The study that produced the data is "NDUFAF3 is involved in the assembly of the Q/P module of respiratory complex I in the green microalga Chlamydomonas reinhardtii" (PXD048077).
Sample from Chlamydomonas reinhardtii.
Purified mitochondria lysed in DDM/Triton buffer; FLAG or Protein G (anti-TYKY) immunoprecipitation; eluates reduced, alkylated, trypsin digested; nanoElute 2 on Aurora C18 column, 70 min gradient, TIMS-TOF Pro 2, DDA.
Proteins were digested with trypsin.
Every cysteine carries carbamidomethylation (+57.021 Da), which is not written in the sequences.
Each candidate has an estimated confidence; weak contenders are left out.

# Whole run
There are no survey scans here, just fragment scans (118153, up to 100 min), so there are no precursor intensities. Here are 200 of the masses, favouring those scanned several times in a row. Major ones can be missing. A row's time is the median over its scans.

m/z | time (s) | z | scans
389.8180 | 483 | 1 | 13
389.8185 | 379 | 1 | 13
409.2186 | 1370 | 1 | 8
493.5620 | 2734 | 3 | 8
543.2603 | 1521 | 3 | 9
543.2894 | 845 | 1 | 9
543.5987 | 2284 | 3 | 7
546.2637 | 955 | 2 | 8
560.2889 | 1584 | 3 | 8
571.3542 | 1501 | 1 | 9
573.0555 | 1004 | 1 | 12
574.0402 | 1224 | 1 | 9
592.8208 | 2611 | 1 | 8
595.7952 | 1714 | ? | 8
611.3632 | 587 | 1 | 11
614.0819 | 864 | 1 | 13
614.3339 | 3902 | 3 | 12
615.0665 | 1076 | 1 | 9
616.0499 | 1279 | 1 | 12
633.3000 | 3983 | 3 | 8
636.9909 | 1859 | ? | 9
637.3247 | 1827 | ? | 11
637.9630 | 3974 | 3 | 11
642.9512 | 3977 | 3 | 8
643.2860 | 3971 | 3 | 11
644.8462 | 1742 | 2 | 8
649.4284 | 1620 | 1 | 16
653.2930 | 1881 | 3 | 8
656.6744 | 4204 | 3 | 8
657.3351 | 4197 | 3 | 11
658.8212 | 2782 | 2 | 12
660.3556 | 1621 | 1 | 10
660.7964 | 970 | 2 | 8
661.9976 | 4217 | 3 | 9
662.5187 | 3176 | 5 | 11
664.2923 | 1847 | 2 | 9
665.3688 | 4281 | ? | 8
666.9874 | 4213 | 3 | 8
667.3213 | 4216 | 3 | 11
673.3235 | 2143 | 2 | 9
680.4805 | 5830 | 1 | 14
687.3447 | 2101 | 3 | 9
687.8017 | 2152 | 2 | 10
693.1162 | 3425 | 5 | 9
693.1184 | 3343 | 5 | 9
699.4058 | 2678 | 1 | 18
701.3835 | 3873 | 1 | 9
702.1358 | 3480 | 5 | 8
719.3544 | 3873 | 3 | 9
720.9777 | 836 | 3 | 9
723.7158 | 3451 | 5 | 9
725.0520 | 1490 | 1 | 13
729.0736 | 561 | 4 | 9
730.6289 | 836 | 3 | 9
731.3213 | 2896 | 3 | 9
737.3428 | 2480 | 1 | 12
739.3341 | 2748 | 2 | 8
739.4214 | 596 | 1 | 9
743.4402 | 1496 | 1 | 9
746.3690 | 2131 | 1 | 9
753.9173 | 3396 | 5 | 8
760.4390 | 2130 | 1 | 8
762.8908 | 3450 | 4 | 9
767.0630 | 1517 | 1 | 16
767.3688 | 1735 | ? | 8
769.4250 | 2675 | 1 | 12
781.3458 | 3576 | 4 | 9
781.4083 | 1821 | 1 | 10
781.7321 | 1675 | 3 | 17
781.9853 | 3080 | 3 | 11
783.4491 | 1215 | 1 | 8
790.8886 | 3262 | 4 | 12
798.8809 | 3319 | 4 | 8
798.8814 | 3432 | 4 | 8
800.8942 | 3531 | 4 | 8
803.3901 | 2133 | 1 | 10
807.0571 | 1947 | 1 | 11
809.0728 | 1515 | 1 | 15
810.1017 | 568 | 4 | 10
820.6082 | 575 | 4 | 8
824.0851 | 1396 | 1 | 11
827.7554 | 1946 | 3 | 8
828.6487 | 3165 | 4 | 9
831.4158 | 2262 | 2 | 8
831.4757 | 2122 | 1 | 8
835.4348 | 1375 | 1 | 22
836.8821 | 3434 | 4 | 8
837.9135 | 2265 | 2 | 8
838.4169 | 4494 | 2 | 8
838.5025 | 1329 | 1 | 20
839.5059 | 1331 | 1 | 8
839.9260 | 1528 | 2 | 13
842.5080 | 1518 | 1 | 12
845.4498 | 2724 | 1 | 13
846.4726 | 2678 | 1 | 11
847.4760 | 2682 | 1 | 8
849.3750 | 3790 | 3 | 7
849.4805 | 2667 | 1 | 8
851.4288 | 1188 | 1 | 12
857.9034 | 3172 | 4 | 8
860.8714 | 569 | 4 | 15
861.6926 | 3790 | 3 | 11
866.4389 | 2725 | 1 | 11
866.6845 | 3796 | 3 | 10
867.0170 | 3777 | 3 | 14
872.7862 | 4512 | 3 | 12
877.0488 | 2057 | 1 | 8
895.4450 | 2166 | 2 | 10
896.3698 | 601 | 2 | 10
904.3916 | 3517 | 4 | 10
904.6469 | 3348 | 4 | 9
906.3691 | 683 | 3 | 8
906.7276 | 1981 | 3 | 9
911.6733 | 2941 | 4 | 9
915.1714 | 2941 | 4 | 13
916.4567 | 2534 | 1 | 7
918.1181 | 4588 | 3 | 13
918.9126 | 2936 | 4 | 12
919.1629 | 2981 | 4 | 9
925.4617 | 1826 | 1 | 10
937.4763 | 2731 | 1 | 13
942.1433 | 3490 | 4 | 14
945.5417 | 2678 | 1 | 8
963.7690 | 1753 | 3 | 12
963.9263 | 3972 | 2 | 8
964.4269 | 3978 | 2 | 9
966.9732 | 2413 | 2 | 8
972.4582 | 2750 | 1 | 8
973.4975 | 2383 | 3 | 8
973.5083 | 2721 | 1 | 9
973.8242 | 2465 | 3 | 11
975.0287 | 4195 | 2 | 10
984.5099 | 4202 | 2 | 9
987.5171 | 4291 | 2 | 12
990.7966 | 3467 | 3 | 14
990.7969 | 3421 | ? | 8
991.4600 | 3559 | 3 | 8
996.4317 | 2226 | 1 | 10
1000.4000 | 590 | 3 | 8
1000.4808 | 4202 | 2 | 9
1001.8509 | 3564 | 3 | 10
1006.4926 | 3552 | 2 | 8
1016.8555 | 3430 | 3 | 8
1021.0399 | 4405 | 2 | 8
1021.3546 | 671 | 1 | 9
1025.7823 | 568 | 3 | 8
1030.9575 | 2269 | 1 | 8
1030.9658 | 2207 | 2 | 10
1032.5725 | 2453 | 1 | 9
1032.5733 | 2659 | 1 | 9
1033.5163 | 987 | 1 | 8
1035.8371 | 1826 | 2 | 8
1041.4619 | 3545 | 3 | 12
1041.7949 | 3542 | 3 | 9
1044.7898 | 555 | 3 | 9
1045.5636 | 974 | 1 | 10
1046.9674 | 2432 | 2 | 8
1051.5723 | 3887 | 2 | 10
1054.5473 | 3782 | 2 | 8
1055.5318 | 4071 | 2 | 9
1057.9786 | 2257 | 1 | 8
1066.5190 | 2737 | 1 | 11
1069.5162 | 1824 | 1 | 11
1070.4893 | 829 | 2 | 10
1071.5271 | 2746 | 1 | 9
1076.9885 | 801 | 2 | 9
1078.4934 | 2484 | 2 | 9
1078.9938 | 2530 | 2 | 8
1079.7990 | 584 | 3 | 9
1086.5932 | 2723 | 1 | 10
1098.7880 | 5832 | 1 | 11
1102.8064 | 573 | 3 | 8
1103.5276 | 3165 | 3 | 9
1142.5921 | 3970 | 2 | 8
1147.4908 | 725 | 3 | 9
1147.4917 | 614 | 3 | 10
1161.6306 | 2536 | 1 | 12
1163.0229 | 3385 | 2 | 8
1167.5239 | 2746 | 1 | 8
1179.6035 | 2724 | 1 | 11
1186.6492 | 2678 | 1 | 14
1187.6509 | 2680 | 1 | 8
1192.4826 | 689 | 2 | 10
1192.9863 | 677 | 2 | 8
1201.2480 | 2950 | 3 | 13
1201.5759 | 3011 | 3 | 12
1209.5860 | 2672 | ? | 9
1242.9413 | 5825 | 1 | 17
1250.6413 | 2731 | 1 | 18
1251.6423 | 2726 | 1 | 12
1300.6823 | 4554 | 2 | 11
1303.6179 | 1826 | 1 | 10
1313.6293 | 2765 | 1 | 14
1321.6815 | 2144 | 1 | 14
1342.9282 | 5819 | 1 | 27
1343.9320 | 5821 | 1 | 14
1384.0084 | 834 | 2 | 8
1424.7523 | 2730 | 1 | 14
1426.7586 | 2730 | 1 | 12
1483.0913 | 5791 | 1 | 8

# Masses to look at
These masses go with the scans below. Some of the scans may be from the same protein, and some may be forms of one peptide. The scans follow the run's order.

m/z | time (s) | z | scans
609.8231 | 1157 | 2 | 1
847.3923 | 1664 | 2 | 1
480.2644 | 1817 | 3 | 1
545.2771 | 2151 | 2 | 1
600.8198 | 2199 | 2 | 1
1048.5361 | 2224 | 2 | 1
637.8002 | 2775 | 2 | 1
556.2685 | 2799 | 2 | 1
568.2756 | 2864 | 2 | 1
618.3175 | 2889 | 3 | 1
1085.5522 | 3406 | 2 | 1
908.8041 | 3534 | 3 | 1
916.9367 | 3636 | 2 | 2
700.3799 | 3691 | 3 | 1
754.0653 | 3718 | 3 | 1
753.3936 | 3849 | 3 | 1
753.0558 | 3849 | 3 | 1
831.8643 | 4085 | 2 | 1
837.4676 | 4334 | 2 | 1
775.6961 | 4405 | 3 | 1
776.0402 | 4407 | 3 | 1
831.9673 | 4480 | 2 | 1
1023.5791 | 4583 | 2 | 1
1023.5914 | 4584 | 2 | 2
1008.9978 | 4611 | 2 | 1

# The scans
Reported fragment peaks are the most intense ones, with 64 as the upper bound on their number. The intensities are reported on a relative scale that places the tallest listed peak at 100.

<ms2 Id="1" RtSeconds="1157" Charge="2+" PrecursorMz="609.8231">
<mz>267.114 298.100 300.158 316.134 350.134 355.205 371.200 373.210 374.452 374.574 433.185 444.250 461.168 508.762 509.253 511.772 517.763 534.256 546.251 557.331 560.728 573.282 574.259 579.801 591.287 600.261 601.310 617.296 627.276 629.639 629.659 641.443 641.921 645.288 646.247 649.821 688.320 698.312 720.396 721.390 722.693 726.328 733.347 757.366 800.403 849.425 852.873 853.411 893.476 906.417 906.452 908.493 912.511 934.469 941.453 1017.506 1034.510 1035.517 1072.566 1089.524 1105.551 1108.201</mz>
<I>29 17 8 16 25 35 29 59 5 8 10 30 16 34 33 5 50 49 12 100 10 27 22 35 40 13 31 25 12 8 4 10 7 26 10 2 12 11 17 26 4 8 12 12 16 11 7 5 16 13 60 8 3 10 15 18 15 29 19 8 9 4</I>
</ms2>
Likeliest peptide: LAQGEYIAPEK
Assignment confidence: near certain, 99%
Not ruled out: none in contention
Explained peaks:
y5: 557.33
y8: 906.45
y3: 373.21
y9(2+): 517.76
y9-18(2+): 508.76
y9-17(2+): 509.25
precursor-17(2+): 601.31
y4: 444.25
b6-17: 645.29
internal-GEY: 350.13
y9-17: 1017.51
y6: 720.40
y9: 1034.51
y7: 849.43
y10: 1105.55

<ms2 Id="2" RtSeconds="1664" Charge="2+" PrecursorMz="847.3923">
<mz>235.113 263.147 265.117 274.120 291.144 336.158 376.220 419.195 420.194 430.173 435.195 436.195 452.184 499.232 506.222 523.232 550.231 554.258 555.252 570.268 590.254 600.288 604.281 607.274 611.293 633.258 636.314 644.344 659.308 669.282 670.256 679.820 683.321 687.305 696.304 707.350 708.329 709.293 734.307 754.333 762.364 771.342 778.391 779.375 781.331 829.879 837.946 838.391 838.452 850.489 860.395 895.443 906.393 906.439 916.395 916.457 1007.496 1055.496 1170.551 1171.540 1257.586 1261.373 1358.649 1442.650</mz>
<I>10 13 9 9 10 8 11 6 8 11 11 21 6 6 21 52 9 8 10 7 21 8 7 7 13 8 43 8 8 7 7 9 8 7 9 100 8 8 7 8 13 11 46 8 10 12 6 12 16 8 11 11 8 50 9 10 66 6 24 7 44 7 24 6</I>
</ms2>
Likeliest peptide: AYTTSYTQAALSTCR
Assignment confidence: near certain, 99%
Not ruled out: none in contention
Explained peaks:
y6: 707.35
y9: 1007.50
y4: 523.23
y8: 906.44
y7: 778.39
y11: 1257.59
y5: 636.31
y10: 1170.55
y12: 1358.65
y3: 436.20
b5-18: 506.22
precursor-18(2+): 838.39
b8: 916.40
y12(2+): 679.82
internal-YT: 265.12
b3: 336.16
a6: 659.31
b6-18: 669.28
b11: 1171.54
b6: 687.31
b4-18: 419.20
y13-17: 1442.65

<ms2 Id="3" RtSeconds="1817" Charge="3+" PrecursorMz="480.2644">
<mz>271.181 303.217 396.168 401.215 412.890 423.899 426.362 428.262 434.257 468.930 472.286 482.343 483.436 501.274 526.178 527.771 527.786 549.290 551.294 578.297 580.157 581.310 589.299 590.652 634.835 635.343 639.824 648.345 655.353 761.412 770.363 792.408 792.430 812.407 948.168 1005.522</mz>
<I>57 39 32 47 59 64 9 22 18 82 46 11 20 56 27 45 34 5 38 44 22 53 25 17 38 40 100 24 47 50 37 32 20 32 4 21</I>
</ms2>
Likeliest peptide: GLLTDKYVDMKR
Assignment confidence: near certain, 99%
Not ruled out: none in contention
Explained peaks:
y8(2+): 527.77
y9(2+): 578.30
y2: 303.22
y10(2+): 634.84
y5: 648.35
b9: 1005.52
y3: 434.26
y4: 549.29

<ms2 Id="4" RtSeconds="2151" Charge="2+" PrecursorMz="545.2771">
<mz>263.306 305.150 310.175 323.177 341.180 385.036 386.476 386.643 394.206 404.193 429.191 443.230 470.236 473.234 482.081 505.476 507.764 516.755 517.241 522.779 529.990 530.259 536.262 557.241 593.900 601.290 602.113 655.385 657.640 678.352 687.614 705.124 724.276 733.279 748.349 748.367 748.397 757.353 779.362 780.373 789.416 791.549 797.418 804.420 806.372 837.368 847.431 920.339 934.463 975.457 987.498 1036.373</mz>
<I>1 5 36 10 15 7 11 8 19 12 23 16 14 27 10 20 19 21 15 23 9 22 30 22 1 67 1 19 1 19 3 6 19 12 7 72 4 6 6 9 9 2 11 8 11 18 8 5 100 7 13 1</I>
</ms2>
Likeliest peptide: GPSVFAGYYK at M+1
Assignment confidence: near certain, 99%
Not ruled out: none in contention
Explained peaks:
y8: 934.46
y6: 748.37
y5: 601.29
y2: 310.18
precursor-17(2+): 536.26
y3: 473.23
y4: 530.26
b4: 341.18
b5-18: 470.24
y7: 847.43
b8: 779.36

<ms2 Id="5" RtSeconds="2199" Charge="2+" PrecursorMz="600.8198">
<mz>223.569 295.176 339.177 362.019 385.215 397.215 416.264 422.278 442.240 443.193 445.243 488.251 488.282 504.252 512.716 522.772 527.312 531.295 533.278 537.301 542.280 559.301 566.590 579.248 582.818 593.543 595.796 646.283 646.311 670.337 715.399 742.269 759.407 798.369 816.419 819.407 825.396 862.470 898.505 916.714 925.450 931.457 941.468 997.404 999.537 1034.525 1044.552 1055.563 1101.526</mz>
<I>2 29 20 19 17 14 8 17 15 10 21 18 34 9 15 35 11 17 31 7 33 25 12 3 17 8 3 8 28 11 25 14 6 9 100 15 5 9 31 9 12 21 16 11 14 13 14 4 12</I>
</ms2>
Likeliest peptide: VGLN[Deamidated]GIDN[Deamidated]GAIR
Assignment confidence: near certain, 99%
Not ruled out: none in contention
Explained peaks:
y8: 816.42
y10(2+): 522.77
y11-18(2+): 542.28
y6: 646.31
y9: 931.46
y5: 531.30
b4: 385.22
b5: 442.24
y10: 1044.55
b7: 670.34
y4: 416.26
b6-18: 537.30
y7: 759.41

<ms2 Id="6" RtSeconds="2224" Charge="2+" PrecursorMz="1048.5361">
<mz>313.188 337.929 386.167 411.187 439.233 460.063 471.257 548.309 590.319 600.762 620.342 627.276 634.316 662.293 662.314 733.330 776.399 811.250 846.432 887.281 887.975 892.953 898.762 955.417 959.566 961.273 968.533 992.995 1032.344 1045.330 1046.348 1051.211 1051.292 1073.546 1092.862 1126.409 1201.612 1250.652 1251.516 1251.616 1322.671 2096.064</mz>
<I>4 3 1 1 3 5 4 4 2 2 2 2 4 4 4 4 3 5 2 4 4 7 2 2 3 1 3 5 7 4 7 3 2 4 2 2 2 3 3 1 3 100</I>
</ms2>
Likeliest peptide: LAQGEYIAPEKIENTYTR
Assignment confidence: toss-up, 60%
Not ruled out: none in contention
Explained peaks:
precursor: 2096.06
b3: 313.19
b6: 662.31
y3: 439.23
y10: 1250.65
b8: 846.43

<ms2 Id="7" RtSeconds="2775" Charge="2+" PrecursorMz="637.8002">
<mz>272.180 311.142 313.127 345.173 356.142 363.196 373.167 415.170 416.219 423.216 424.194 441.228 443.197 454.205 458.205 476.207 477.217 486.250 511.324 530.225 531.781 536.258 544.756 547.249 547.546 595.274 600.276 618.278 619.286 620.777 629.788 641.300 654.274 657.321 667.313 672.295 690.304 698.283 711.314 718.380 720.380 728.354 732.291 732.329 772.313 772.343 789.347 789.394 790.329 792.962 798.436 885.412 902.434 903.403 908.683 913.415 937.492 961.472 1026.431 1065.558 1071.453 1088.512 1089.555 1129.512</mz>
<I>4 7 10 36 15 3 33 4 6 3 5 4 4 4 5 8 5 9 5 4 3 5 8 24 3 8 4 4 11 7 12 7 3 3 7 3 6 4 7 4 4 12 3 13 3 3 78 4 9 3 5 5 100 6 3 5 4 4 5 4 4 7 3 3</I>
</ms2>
Likeliest peptide: WWIGNAAEDGR
Assignment confidence: near certain, 99%
Not ruled out: none in contention
Explained peaks:
y9: 902.43
y8: 789.35
a2: 345.17
b2: 373.17
y5: 547.25
y7: 732.33
b6: 728.35
b3: 486.25
y10(2+): 544.76
y4: 476.21
b6-17: 711.31
y10: 1088.51
y9-17: 885.41
y4-18: 458.21
b9-17: 1026.43
y6-18: 600.28
y5-17: 530.23
y6: 618.28
y8-17: 772.31
b5: 657.32

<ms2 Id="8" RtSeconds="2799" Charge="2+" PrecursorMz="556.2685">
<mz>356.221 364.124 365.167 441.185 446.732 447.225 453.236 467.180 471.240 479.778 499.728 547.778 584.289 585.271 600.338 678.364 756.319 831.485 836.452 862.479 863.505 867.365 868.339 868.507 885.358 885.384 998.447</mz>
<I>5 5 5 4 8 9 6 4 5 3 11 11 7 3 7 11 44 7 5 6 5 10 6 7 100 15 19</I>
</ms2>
Likeliest peptide: LIEGDMMFR
Assignment confidence: near certain, 99%
Not ruled out: none in contention
Explained peaks:
y7: 885.36
y6: 756.32
y8: 998.45
y8(2+): 499.73
y7-18: 867.37
y7-17: 868.34
y3: 453.24
b3: 356.22

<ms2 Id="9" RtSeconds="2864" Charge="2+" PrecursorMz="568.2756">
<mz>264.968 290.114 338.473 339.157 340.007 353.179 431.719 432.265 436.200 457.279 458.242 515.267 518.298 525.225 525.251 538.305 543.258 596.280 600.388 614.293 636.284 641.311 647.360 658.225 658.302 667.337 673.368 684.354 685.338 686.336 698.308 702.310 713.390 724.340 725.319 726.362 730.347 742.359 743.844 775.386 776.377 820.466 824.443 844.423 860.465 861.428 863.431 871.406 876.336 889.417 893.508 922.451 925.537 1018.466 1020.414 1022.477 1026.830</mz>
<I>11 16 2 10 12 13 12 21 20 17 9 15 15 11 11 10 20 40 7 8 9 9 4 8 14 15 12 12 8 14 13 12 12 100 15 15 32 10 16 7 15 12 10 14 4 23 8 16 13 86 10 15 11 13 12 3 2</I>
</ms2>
Likeliest peptide: EYLHAAGFEV
Assignment confidence: near certain, 99%
Not ruled out: none in contention
Explained peaks:
b7-18: 724.34
b8: 889.42
b5-18: 596.28
y7: 730.35
a8: 861.43
b4: 543.26
b8-18(2+): 436.20
b8-18: 871.41
b9: 1018.47
b4-18: 525.25
b7: 742.36
b6: 685.34
b5: 614.29

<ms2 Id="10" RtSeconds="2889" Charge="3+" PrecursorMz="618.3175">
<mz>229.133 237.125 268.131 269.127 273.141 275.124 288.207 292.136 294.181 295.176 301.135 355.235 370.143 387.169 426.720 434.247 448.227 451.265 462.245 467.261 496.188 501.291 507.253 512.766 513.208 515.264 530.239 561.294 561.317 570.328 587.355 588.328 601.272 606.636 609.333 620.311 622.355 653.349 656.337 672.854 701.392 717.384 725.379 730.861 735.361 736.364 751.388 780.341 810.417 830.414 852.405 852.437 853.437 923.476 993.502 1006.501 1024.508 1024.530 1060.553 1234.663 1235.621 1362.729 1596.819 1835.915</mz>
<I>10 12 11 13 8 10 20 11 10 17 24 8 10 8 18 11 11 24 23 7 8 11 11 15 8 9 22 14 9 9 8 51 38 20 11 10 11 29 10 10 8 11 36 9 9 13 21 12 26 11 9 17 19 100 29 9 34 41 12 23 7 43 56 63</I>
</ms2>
Likeliest peptide: QQFSGAPLTATYHYLR
Assignment confidence: near certain, 99%
Not ruled out: none in contention
Explained peaks:
y7: 923.48
y14: 1596.82
y4: 588.33
y12: 1362.73
y8: 1024.53
b6-18: 601.27
y13(2+): 725.38
y11(2+): 653.35
y3: 451.27
y7(2+): 462.25
y10: 1234.66
b5-18: 530.24
y5: 751.39
y2: 288.21
y6(2+): 426.72
y6: 852.44
y8(2+): 512.77
y3-17: 434.25
y12-18(2+): 672.85
a2: 229.13
y8-18: 1006.50
b3-17: 387.17

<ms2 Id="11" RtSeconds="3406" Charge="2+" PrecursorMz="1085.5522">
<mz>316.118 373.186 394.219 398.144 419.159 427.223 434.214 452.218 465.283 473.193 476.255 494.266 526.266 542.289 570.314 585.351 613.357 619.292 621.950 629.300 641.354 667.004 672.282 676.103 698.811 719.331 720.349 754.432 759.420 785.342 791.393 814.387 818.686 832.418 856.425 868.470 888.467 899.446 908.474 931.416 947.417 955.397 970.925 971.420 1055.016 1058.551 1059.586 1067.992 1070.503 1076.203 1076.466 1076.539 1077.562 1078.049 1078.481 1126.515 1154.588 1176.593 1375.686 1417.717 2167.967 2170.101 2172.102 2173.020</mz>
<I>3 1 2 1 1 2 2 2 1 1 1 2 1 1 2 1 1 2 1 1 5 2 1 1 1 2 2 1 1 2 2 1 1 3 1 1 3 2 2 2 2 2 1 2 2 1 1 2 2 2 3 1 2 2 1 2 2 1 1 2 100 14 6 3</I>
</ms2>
Likeliest peptide: SATSPFQLVSTYPPPADHVR
Assignment confidence: toss-up, 60%
Not ruled out: none in contention
Explained peaks:
precursor: 2170.10
y8: 888.47
b8: 832.42
b7: 719.33
y3-17: 394.22
y4: 526.27
precursor-18(2+): 1076.54

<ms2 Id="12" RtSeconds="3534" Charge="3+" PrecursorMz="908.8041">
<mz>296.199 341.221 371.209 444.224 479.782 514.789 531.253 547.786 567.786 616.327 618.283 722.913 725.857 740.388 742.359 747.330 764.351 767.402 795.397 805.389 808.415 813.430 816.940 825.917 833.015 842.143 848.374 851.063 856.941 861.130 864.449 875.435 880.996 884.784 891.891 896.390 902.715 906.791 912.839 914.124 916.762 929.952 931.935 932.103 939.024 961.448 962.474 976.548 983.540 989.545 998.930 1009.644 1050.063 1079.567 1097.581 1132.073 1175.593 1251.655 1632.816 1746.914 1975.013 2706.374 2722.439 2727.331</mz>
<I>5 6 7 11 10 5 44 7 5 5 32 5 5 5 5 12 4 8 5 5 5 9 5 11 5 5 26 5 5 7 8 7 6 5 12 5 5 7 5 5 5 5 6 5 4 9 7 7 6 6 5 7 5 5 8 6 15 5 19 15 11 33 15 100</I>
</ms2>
Likeliest peptide: GAVLTHGN[Deamidated]LISNAAGTATLLTESSPGN[Deamidated]R
Assignment confidence: toss-up, 45%
Not ruled out: GAVLTHGNLISN[Deamidated]AAGTATLLTESSPGN[Deamidated]R [long shot, 35%]
The fragments leave the site open.
Explained peaks, assuming the first:
y5: 531.25
y6: 618.28
y8: 848.37
b18-18: 1632.82
b19-17: 1746.91
y11: 1175.59
y7: 747.33
y4: 444.22
b18(2+): 825.92
y9: 961.45
b9: 864.45
b23(2+): 1097.58
b21(2+): 989.55
b4: 341.22
b24-18(2+): 1132.07
b13-18(2+): 616.33
b20(2+): 939.02

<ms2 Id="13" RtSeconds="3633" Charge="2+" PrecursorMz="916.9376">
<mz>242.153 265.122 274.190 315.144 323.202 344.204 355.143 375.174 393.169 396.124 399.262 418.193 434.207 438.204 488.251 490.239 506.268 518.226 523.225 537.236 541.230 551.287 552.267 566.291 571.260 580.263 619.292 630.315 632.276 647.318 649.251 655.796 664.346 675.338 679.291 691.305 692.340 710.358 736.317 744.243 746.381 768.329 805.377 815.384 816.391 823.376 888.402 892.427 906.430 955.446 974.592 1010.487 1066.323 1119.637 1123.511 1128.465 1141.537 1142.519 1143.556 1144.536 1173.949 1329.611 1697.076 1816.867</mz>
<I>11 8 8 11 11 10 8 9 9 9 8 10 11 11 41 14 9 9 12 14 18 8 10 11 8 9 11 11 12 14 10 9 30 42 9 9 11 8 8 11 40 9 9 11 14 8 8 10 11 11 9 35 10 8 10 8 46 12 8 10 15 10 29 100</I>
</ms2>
Likeliest peptide: LGAYTWMTYAQASDVR
Assignment confidence: very likely, 90%
Not ruled out: none in contention
Explained peaks:
y10: 1141.54
y6: 675.34
b5-18: 488.25
y7: 746.38
y9: 1010.49
a6: 664.35
b3: 242.15
internal-YAQA: 434.21
b8-18: 906.43
b6: 692.34
y8-17: 892.43
y10-18: 1123.51
b7-18: 805.38
y11-17(2+): 655.80
b5: 506.27
y10(2+): 571.26
b7: 823.38
y2: 274.19

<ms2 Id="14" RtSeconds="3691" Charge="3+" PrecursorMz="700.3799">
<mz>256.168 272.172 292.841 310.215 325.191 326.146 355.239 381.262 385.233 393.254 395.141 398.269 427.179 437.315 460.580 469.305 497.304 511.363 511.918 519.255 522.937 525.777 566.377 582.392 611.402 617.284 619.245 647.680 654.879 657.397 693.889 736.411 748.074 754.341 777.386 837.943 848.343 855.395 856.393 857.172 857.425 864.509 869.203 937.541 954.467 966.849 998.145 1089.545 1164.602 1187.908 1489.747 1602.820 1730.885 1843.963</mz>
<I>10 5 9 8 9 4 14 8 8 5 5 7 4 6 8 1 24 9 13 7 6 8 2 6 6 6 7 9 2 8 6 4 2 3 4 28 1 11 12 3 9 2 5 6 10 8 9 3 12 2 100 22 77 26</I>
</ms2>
Likeliest peptide: AALLGALPNNPLVTHDTEPR
Assignment confidence: near certain, 99%
Not ruled out: none in contention
Explained peaks:
y13: 1489.75
y16: 1730.89
y17: 1843.96
b6: 497.30
y14: 1602.82
y10: 1164.60
y7: 855.40
b3: 256.17
y8: 954.47
y16-17(2+): 857.43
internal-PLV: 310.22
y5: 617.28
y2: 272.17
internal-PNN: 326.15
y6: 754.34

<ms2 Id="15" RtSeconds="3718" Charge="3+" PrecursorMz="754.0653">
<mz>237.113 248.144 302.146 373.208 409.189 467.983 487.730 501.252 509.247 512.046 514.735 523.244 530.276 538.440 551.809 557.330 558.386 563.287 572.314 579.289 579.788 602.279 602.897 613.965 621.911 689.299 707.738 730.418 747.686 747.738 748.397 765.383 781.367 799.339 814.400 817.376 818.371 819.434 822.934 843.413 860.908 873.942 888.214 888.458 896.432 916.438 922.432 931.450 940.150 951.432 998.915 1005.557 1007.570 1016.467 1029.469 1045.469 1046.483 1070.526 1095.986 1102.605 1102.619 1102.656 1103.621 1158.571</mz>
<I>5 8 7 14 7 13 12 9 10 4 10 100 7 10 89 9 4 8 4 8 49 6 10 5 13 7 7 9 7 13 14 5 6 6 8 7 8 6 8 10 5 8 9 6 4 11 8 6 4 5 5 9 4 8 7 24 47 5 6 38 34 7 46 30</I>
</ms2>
Likeliest peptide: AGHQHASQVEIPTFSIALPEK
Assignment confidence: very likely, 90%
Not ruled out: none in contention
Explained peaks:
b10(2+): 523.24
y10(2+): 551.81
b11(2+): 579.79
y10+i: 1103.62
y10: 1102.62
b11: 1158.57
b10: 1045.47
y3: 373.21
precursor-17(3+): 748.40
b9: 916.44
b16-18(2+): 843.41
b10-17(2+): 514.74
y9: 1005.56
y5: 557.33
b7: 689.30
b8: 817.38
b8(2+): 409.19
b6: 602.28

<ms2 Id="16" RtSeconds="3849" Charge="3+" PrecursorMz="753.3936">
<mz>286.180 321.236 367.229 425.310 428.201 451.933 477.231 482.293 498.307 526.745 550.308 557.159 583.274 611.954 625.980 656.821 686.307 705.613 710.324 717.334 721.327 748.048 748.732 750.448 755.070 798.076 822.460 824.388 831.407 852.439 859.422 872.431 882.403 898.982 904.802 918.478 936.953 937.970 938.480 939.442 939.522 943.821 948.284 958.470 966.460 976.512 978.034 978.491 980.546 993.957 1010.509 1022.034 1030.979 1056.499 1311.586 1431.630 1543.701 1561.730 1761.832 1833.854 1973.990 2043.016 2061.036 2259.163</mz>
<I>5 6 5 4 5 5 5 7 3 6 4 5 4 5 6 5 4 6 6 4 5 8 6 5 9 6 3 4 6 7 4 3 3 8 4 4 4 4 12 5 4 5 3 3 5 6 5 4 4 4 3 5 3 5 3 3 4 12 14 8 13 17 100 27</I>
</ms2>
Likeliest peptide: LLVVWGASGPLPDPPAGASHCR at M+1
Assignment confidence: toss-up, 45%
Not ruled out: none in contention
Explained peaks:
y8(2+): 428.20
y19(2+): 966.46
b4: 425.31
b10: 980.55

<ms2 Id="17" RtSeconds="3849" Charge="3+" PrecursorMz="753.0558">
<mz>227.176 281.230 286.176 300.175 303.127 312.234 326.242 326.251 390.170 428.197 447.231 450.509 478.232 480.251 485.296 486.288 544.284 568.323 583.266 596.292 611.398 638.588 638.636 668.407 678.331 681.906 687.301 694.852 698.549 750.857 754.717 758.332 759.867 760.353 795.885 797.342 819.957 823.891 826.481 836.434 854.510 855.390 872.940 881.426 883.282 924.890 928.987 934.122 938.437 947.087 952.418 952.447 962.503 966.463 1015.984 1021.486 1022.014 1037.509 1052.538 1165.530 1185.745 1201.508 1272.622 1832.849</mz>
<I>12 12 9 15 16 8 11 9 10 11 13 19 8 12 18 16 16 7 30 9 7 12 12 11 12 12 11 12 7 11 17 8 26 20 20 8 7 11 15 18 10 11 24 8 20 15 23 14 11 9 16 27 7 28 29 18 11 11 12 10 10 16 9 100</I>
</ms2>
Likeliest peptide: LLVVWGASGPLPDPPAGASHCR
Assignment confidence: near certain, 99%
Not ruled out: none in contention
Explained peaks:
y18: 1832.85
y20(2+): 1015.98
y19(2+): 966.46
y9: 952.45
y15(2+): 759.87
b8: 826.48
b2: 227.18
y8(2+): 428.20
y8: 855.39
y6: 687.30
b3: 326.24
y17(2+): 823.89
y15-18(2+): 750.86
b6: 668.41
internal-PDPPA: 478.23
y7: 758.33
b5: 611.40

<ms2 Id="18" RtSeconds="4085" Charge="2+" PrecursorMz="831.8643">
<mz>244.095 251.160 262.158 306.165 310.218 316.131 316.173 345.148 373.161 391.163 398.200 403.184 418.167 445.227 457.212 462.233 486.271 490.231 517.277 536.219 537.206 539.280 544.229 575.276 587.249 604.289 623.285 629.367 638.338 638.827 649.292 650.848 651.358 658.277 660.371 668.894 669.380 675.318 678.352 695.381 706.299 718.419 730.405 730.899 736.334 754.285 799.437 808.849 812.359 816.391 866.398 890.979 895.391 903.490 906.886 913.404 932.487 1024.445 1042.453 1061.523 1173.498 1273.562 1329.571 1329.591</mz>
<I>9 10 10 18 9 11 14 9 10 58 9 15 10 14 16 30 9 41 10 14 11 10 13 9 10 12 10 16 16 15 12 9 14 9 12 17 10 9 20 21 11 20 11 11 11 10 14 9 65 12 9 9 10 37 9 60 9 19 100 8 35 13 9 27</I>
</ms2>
Likeliest peptide: FDAGVMETYLDDMR
Assignment confidence: near certain, 99%
Not ruled out: none in contention
Explained peaks:
y8: 1042.45
y6: 812.36
y7: 913.40
b4: 391.16
b5: 490.23
y9: 1173.50
a5: 462.23
y11: 1329.59
y8-18: 1024.45
y2: 306.17
y7(2+): 457.21
y4: 536.22
y5: 649.29
b3-18: 316.13
y7-18: 895.39
y9(2+): 587.25
internal-DAG: 244.10

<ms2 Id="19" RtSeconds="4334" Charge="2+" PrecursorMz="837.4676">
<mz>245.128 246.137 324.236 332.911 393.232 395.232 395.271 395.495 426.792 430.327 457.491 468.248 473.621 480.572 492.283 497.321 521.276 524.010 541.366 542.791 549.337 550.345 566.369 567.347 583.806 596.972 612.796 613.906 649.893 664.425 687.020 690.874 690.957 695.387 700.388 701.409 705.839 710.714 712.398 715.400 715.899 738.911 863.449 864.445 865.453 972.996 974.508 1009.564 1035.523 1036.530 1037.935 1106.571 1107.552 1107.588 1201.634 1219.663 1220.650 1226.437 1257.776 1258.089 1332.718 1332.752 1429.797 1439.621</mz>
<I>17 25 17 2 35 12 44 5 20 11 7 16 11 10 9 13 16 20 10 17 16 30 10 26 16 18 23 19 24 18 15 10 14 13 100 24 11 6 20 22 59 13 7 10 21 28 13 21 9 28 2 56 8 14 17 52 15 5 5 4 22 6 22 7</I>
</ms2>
Likeliest peptide: LMPILATAYGLHFAR
Assignment confidence: near certain, 99%
Not ruled out: none in contention
Explained peaks:
y6: 700.39
y10: 1106.57
y11: 1219.66
y3: 393.23
b5-18: 550.35
internal-PILATA: 567.35
y13: 1429.80
y13(2+): 715.40
y11-18: 1201.63
b2: 245.13
y9: 1035.52
y7: 863.45
y12: 1332.75

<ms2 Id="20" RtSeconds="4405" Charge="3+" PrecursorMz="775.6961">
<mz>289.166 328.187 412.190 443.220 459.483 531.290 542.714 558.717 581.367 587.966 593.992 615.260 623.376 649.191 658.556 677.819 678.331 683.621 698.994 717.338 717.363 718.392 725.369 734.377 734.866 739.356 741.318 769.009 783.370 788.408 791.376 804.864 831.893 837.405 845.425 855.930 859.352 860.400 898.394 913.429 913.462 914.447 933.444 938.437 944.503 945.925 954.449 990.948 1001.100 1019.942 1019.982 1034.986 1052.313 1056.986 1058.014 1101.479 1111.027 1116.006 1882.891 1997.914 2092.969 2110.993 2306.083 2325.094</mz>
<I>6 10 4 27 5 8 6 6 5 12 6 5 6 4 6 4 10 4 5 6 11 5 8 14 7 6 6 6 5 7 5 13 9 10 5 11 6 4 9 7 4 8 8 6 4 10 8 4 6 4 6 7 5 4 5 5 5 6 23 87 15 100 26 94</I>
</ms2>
Likeliest peptide: DVLDGDGWLHTGDVGAWLEGGR
Assignment confidence: very likely, 90%
Not ruled out: none in contention
Explained peaks:
y20: 2110.99
precursor: 2325.09
y19: 1997.91
b4: 443.22
y18: 1882.89
y20-18: 2092.97
y14(2+): 734.38
b16(2+): 804.86
y16(2+): 855.93
y6: 717.36
b3: 328.19
y14-18(2+): 725.37
y18-17(2+): 933.44
y5: 531.29
b18(2+): 954.45
y17(2+): 913.43
y7: 788.41
y3: 289.17
b6: 615.26
y8: 845.43
y13(2+): 677.82
y19-17(2+): 990.95
y9: 944.50

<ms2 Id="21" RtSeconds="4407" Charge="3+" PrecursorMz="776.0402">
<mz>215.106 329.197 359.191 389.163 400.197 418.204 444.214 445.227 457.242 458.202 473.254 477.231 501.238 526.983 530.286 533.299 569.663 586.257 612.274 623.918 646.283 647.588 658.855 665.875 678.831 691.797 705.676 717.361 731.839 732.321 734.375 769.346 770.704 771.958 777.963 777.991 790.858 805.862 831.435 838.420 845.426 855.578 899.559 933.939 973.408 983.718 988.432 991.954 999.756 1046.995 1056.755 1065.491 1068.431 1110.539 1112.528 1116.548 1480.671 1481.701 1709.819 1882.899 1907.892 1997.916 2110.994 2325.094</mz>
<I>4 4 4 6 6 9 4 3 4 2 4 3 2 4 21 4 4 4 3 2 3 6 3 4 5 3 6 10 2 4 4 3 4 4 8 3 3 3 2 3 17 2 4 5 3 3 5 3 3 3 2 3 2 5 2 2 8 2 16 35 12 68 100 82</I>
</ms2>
Likeliest peptide: DVLDGDGWLHTGDVGAWLEGGR at M+1
Assignment confidence: very likely, 90%
Not ruled out: none in contention
Explained peaks:
y20: 2110.99
precursor: 2325.09
y19: 1997.92
y18: 1882.90
y8: 845.43
b18: 1907.89
y6: 717.36
y4: 418.20
b14: 1480.67
y4-18: 400.20
y6(2+): 359.19
y14(2+): 734.38
b2: 215.11
y20-18(2+): 1047.00
b15(2+): 769.35
b14-18(2+): 731.84
y11: 1116.55

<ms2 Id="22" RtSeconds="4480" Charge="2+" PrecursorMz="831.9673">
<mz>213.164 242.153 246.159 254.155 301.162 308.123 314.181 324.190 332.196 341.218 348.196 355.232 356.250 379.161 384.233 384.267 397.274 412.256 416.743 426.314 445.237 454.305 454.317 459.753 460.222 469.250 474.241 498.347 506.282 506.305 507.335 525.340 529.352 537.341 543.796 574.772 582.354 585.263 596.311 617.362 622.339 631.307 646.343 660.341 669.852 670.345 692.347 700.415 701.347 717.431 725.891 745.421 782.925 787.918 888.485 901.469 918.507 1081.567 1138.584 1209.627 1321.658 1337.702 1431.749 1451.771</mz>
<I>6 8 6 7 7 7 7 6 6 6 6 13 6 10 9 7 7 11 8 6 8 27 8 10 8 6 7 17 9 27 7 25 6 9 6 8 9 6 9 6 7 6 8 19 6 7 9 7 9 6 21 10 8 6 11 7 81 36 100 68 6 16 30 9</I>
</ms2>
Likeliest peptide: VILQAGYSPLDFLAR
Assignment confidence: near certain, 98%
Not ruled out: none in contention
Explained peaks:
y10: 1138.58
y8: 918.51
y11: 1209.63
y9: 1081.57
y4: 506.31
b4: 454.31
b5: 525.34
y13(2+): 725.89
y12-18(2+): 660.34
y12: 1337.70
internal-ILQ: 355.23
internal-AGYS: 379.16
b7: 745.42
y8(2+): 459.75
y11-18(2+): 596.31
b6: 582.35
y8-17: 901.47
internal-GYS: 308.12
b5-18: 507.34
y2: 246.16
b2: 213.16
a7: 717.43
internal-FLA: 332.20

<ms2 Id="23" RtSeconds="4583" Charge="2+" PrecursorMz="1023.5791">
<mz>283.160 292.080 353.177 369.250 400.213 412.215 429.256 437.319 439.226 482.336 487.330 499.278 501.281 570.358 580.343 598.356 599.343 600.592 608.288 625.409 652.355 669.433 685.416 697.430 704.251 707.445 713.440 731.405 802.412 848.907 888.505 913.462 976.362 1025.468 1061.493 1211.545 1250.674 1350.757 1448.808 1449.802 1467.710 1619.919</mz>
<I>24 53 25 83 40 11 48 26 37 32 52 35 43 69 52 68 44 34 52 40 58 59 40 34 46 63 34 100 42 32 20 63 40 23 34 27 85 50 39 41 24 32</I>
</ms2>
Likeliest peptide: SQLVAVVVPDPEVLVPWAK
Assignment confidence: very likely, 90%
Not ruled out: none in contention
Explained peaks:
y11: 1250.67
internal-VAVV: 369.25
a6: 570.36
b6: 598.36
a7: 669.43
b6-18: 580.34
y4: 501.28
y13+i: 1449.80
y13: 1448.81
b5: 499.28
b7: 697.43
y6: 713.44

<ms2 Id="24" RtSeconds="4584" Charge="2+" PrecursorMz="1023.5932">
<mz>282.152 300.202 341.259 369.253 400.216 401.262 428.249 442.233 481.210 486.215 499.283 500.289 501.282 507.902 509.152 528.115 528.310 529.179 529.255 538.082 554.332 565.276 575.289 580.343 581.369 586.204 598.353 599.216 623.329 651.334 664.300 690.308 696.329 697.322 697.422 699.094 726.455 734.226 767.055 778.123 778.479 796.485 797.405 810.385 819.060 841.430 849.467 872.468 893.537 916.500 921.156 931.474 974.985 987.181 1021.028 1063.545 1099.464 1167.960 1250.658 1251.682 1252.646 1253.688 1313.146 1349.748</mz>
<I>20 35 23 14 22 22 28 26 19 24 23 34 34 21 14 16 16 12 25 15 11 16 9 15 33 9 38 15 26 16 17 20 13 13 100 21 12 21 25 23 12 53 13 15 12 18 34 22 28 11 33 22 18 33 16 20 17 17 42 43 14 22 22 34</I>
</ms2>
The same precursor as scan 23 and at about the same time. Shared peaks include scan 23's b5, b6, b7, y4 and y11.
Likeliest peptide: SQLVAVVVPDPEVLVPWAK
Assignment confidence: very likely, 90%
Not ruled out: none in contention
Explained peaks:
b7: 697.42
b8: 796.49
y11: 1250.66
b6: 598.35
y12: 1349.75
y4: 501.28
b4: 428.25
b9: 893.54
b5: 499.28
internal-PDPEVL: 651.33
b6-18: 580.34
b8-18: 778.48

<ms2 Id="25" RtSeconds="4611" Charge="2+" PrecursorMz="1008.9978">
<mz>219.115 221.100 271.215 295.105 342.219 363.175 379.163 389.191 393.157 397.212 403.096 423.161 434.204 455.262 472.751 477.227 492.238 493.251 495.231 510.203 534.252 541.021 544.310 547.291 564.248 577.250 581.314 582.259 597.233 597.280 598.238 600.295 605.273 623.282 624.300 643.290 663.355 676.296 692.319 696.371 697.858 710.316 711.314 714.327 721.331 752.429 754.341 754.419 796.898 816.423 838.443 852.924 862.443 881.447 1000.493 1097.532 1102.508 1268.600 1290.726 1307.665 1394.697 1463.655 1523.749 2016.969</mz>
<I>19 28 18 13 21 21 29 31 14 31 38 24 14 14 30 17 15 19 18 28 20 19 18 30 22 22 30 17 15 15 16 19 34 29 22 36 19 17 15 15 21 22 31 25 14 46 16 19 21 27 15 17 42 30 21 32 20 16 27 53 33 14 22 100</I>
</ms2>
Likeliest peptide: YMISGASPISEEVMSFLR
Assignment confidence: very likely, 90%
Not ruled out: none in contention
Explained peaks:
precursor: 2016.97
y11: 1307.67
b6-18: 605.27
y12: 1394.70
y9: 1097.53
y7: 881.45
b6: 623.28
b7: 710.32
precursor-17(2+): 1000.49
y15-17(2+): 796.90
y12(2+): 697.86
b4: 495.23
y16-18(2+): 852.92
b7-18: 692.32

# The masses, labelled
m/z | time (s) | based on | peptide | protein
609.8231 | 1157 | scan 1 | LAQGEYIAPEK | Long-chain-fatty-acid--CoA ligase (A0A2K3D2U0)
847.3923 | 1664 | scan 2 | AYTTSYTQAALSTCR | Acyl-coenzyme A oxidase (A0A2K3DRX6)
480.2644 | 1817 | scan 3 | GLLTDKYVDMKR | Acyl-coenzyme A oxidase (A0A2K3DRX6)
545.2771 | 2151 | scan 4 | GPSVFAGYYK at M+1 | Long-chain-fatty-acid--CoA ligase (A0A2K3D2U0)
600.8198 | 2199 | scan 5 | VGLN[Deamidated]GIDN[Deamidated]GAIR | Acyl-coenzyme A oxidase (A0A2K3DRX6)
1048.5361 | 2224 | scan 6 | LAQGEYIAPEKIENTYTR (uncertain) | Long-chain-fatty-acid--CoA ligase (A0A2K3D2U0), if the peptide is right
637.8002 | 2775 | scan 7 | WWIGNAAEDGR | Acyl-coenzyme A oxidase (A0A2K3DRX6)
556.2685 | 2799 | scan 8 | LIEGDMMFR | Acyl-coenzyme A oxidase (A0A2K3DRX6)
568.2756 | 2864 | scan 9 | EYLHAAGFEV | Acyl-coenzyme A oxidase (A0A2K3DRX6)
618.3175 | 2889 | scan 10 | QQFSGAPLTATYHYLR | Acyl-coenzyme A oxidase (A0A2K3DRX6)
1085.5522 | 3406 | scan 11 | SATSPFQLVSTYPPPADHVR (uncertain) | Long-chain-fatty-acid--CoA ligase (A0A2K3D2U0), if the peptide is right
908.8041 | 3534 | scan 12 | GAVLTHGN[Deamidated]LISNAAGTATLLTESSPGN[Deamidated]R (only a guess) | a variant or close relative of Long-chain-fatty-acid--CoA ligase (A0A2K3D2U0), if the peptide is right
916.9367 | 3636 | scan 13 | LGAYTWMTYAQASDVR | Long-chain-fatty-acid--CoA ligase (A0A2K3D2U0)
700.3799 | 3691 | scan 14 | AALLGALPNNPLVTHDTEPR | Acyl-coenzyme A oxidase (A0A2K3DRX6)
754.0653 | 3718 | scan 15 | AGHQHASQVEIPTFSIALPEK | Long-chain-fatty-acid--CoA ligase (A0A2K3D2U0)
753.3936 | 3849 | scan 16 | LLVVWGASGPLPDPPAGASHCR at M+1 (only a guess) | Long-chain-fatty-acid--CoA ligase (A0A2K3D2U0), if the peptide is right
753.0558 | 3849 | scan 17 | LLVVWGASGPLPDPPAGASHCR | Long-chain-fatty-acid--CoA ligase (A0A2K3D2U0)
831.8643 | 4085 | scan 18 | FDAGVMETYLDDMR | Acyl-coenzyme A oxidase (A0A2K3DRX6)
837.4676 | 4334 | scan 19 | LMPILATAYGLHFAR | Acyl-coenzyme A oxidase (A0A2K3DRX6)
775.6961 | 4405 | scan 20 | DVLDGDGWLHTGDVGAWLEGGR | Long-chain-fatty-acid--CoA ligase (A0A2K3D2U0)
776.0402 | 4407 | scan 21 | DVLDGDGWLHTGDVGAWLEGGR at M+1 | Long-chain-fatty-acid--CoA ligase (A0A2K3D2U0)
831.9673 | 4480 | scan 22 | VILQAGYSPLDFLAR | Acyl-coenzyme A oxidase (A0A2K3DRX6)
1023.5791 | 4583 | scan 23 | SQLVAVVVPDPEVLVPWAK | Long-chain-fatty-acid--CoA ligase (A0A2K3D2U0)
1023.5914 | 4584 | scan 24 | SQLVAVVVPDPEVLVPWAK | Long-chain-fatty-acid--CoA ligase (A0A2K3D2U0)
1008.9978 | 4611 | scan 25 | YMISGASPISEEVMSFLR | Long-chain-fatty-acid--CoA ligase (A0A2K3D2U0)

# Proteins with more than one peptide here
- Scans 1, 4, 13, 15, 17, 20, 21, 23, 24 and 25: 8 peptides of Long-chain-fatty-acid--CoA ligase (CHLRE_12g507400v5, A0A2K3D2U0). These scans cover residues 34-54, 115-130, 218-239, 427-444, 512-521, 528-549, 562-572 and 595-613 of its 700 residues. Scans 6, 11, 12 and 16 may belong here too.
- Scans 2, 3, 5, 7, 8, 9, 10, 14, 18, 19 and 22: 11 peptides of Acyl-coenzyme A oxidase (CHLRE_05g232002v5, A0A2K3DRX6). These scans cover residues 32-45, 84-98, 196-206, 276-287, 381-407, 426-440, 488-523, 613-621 and 684-693 of its 693 residues.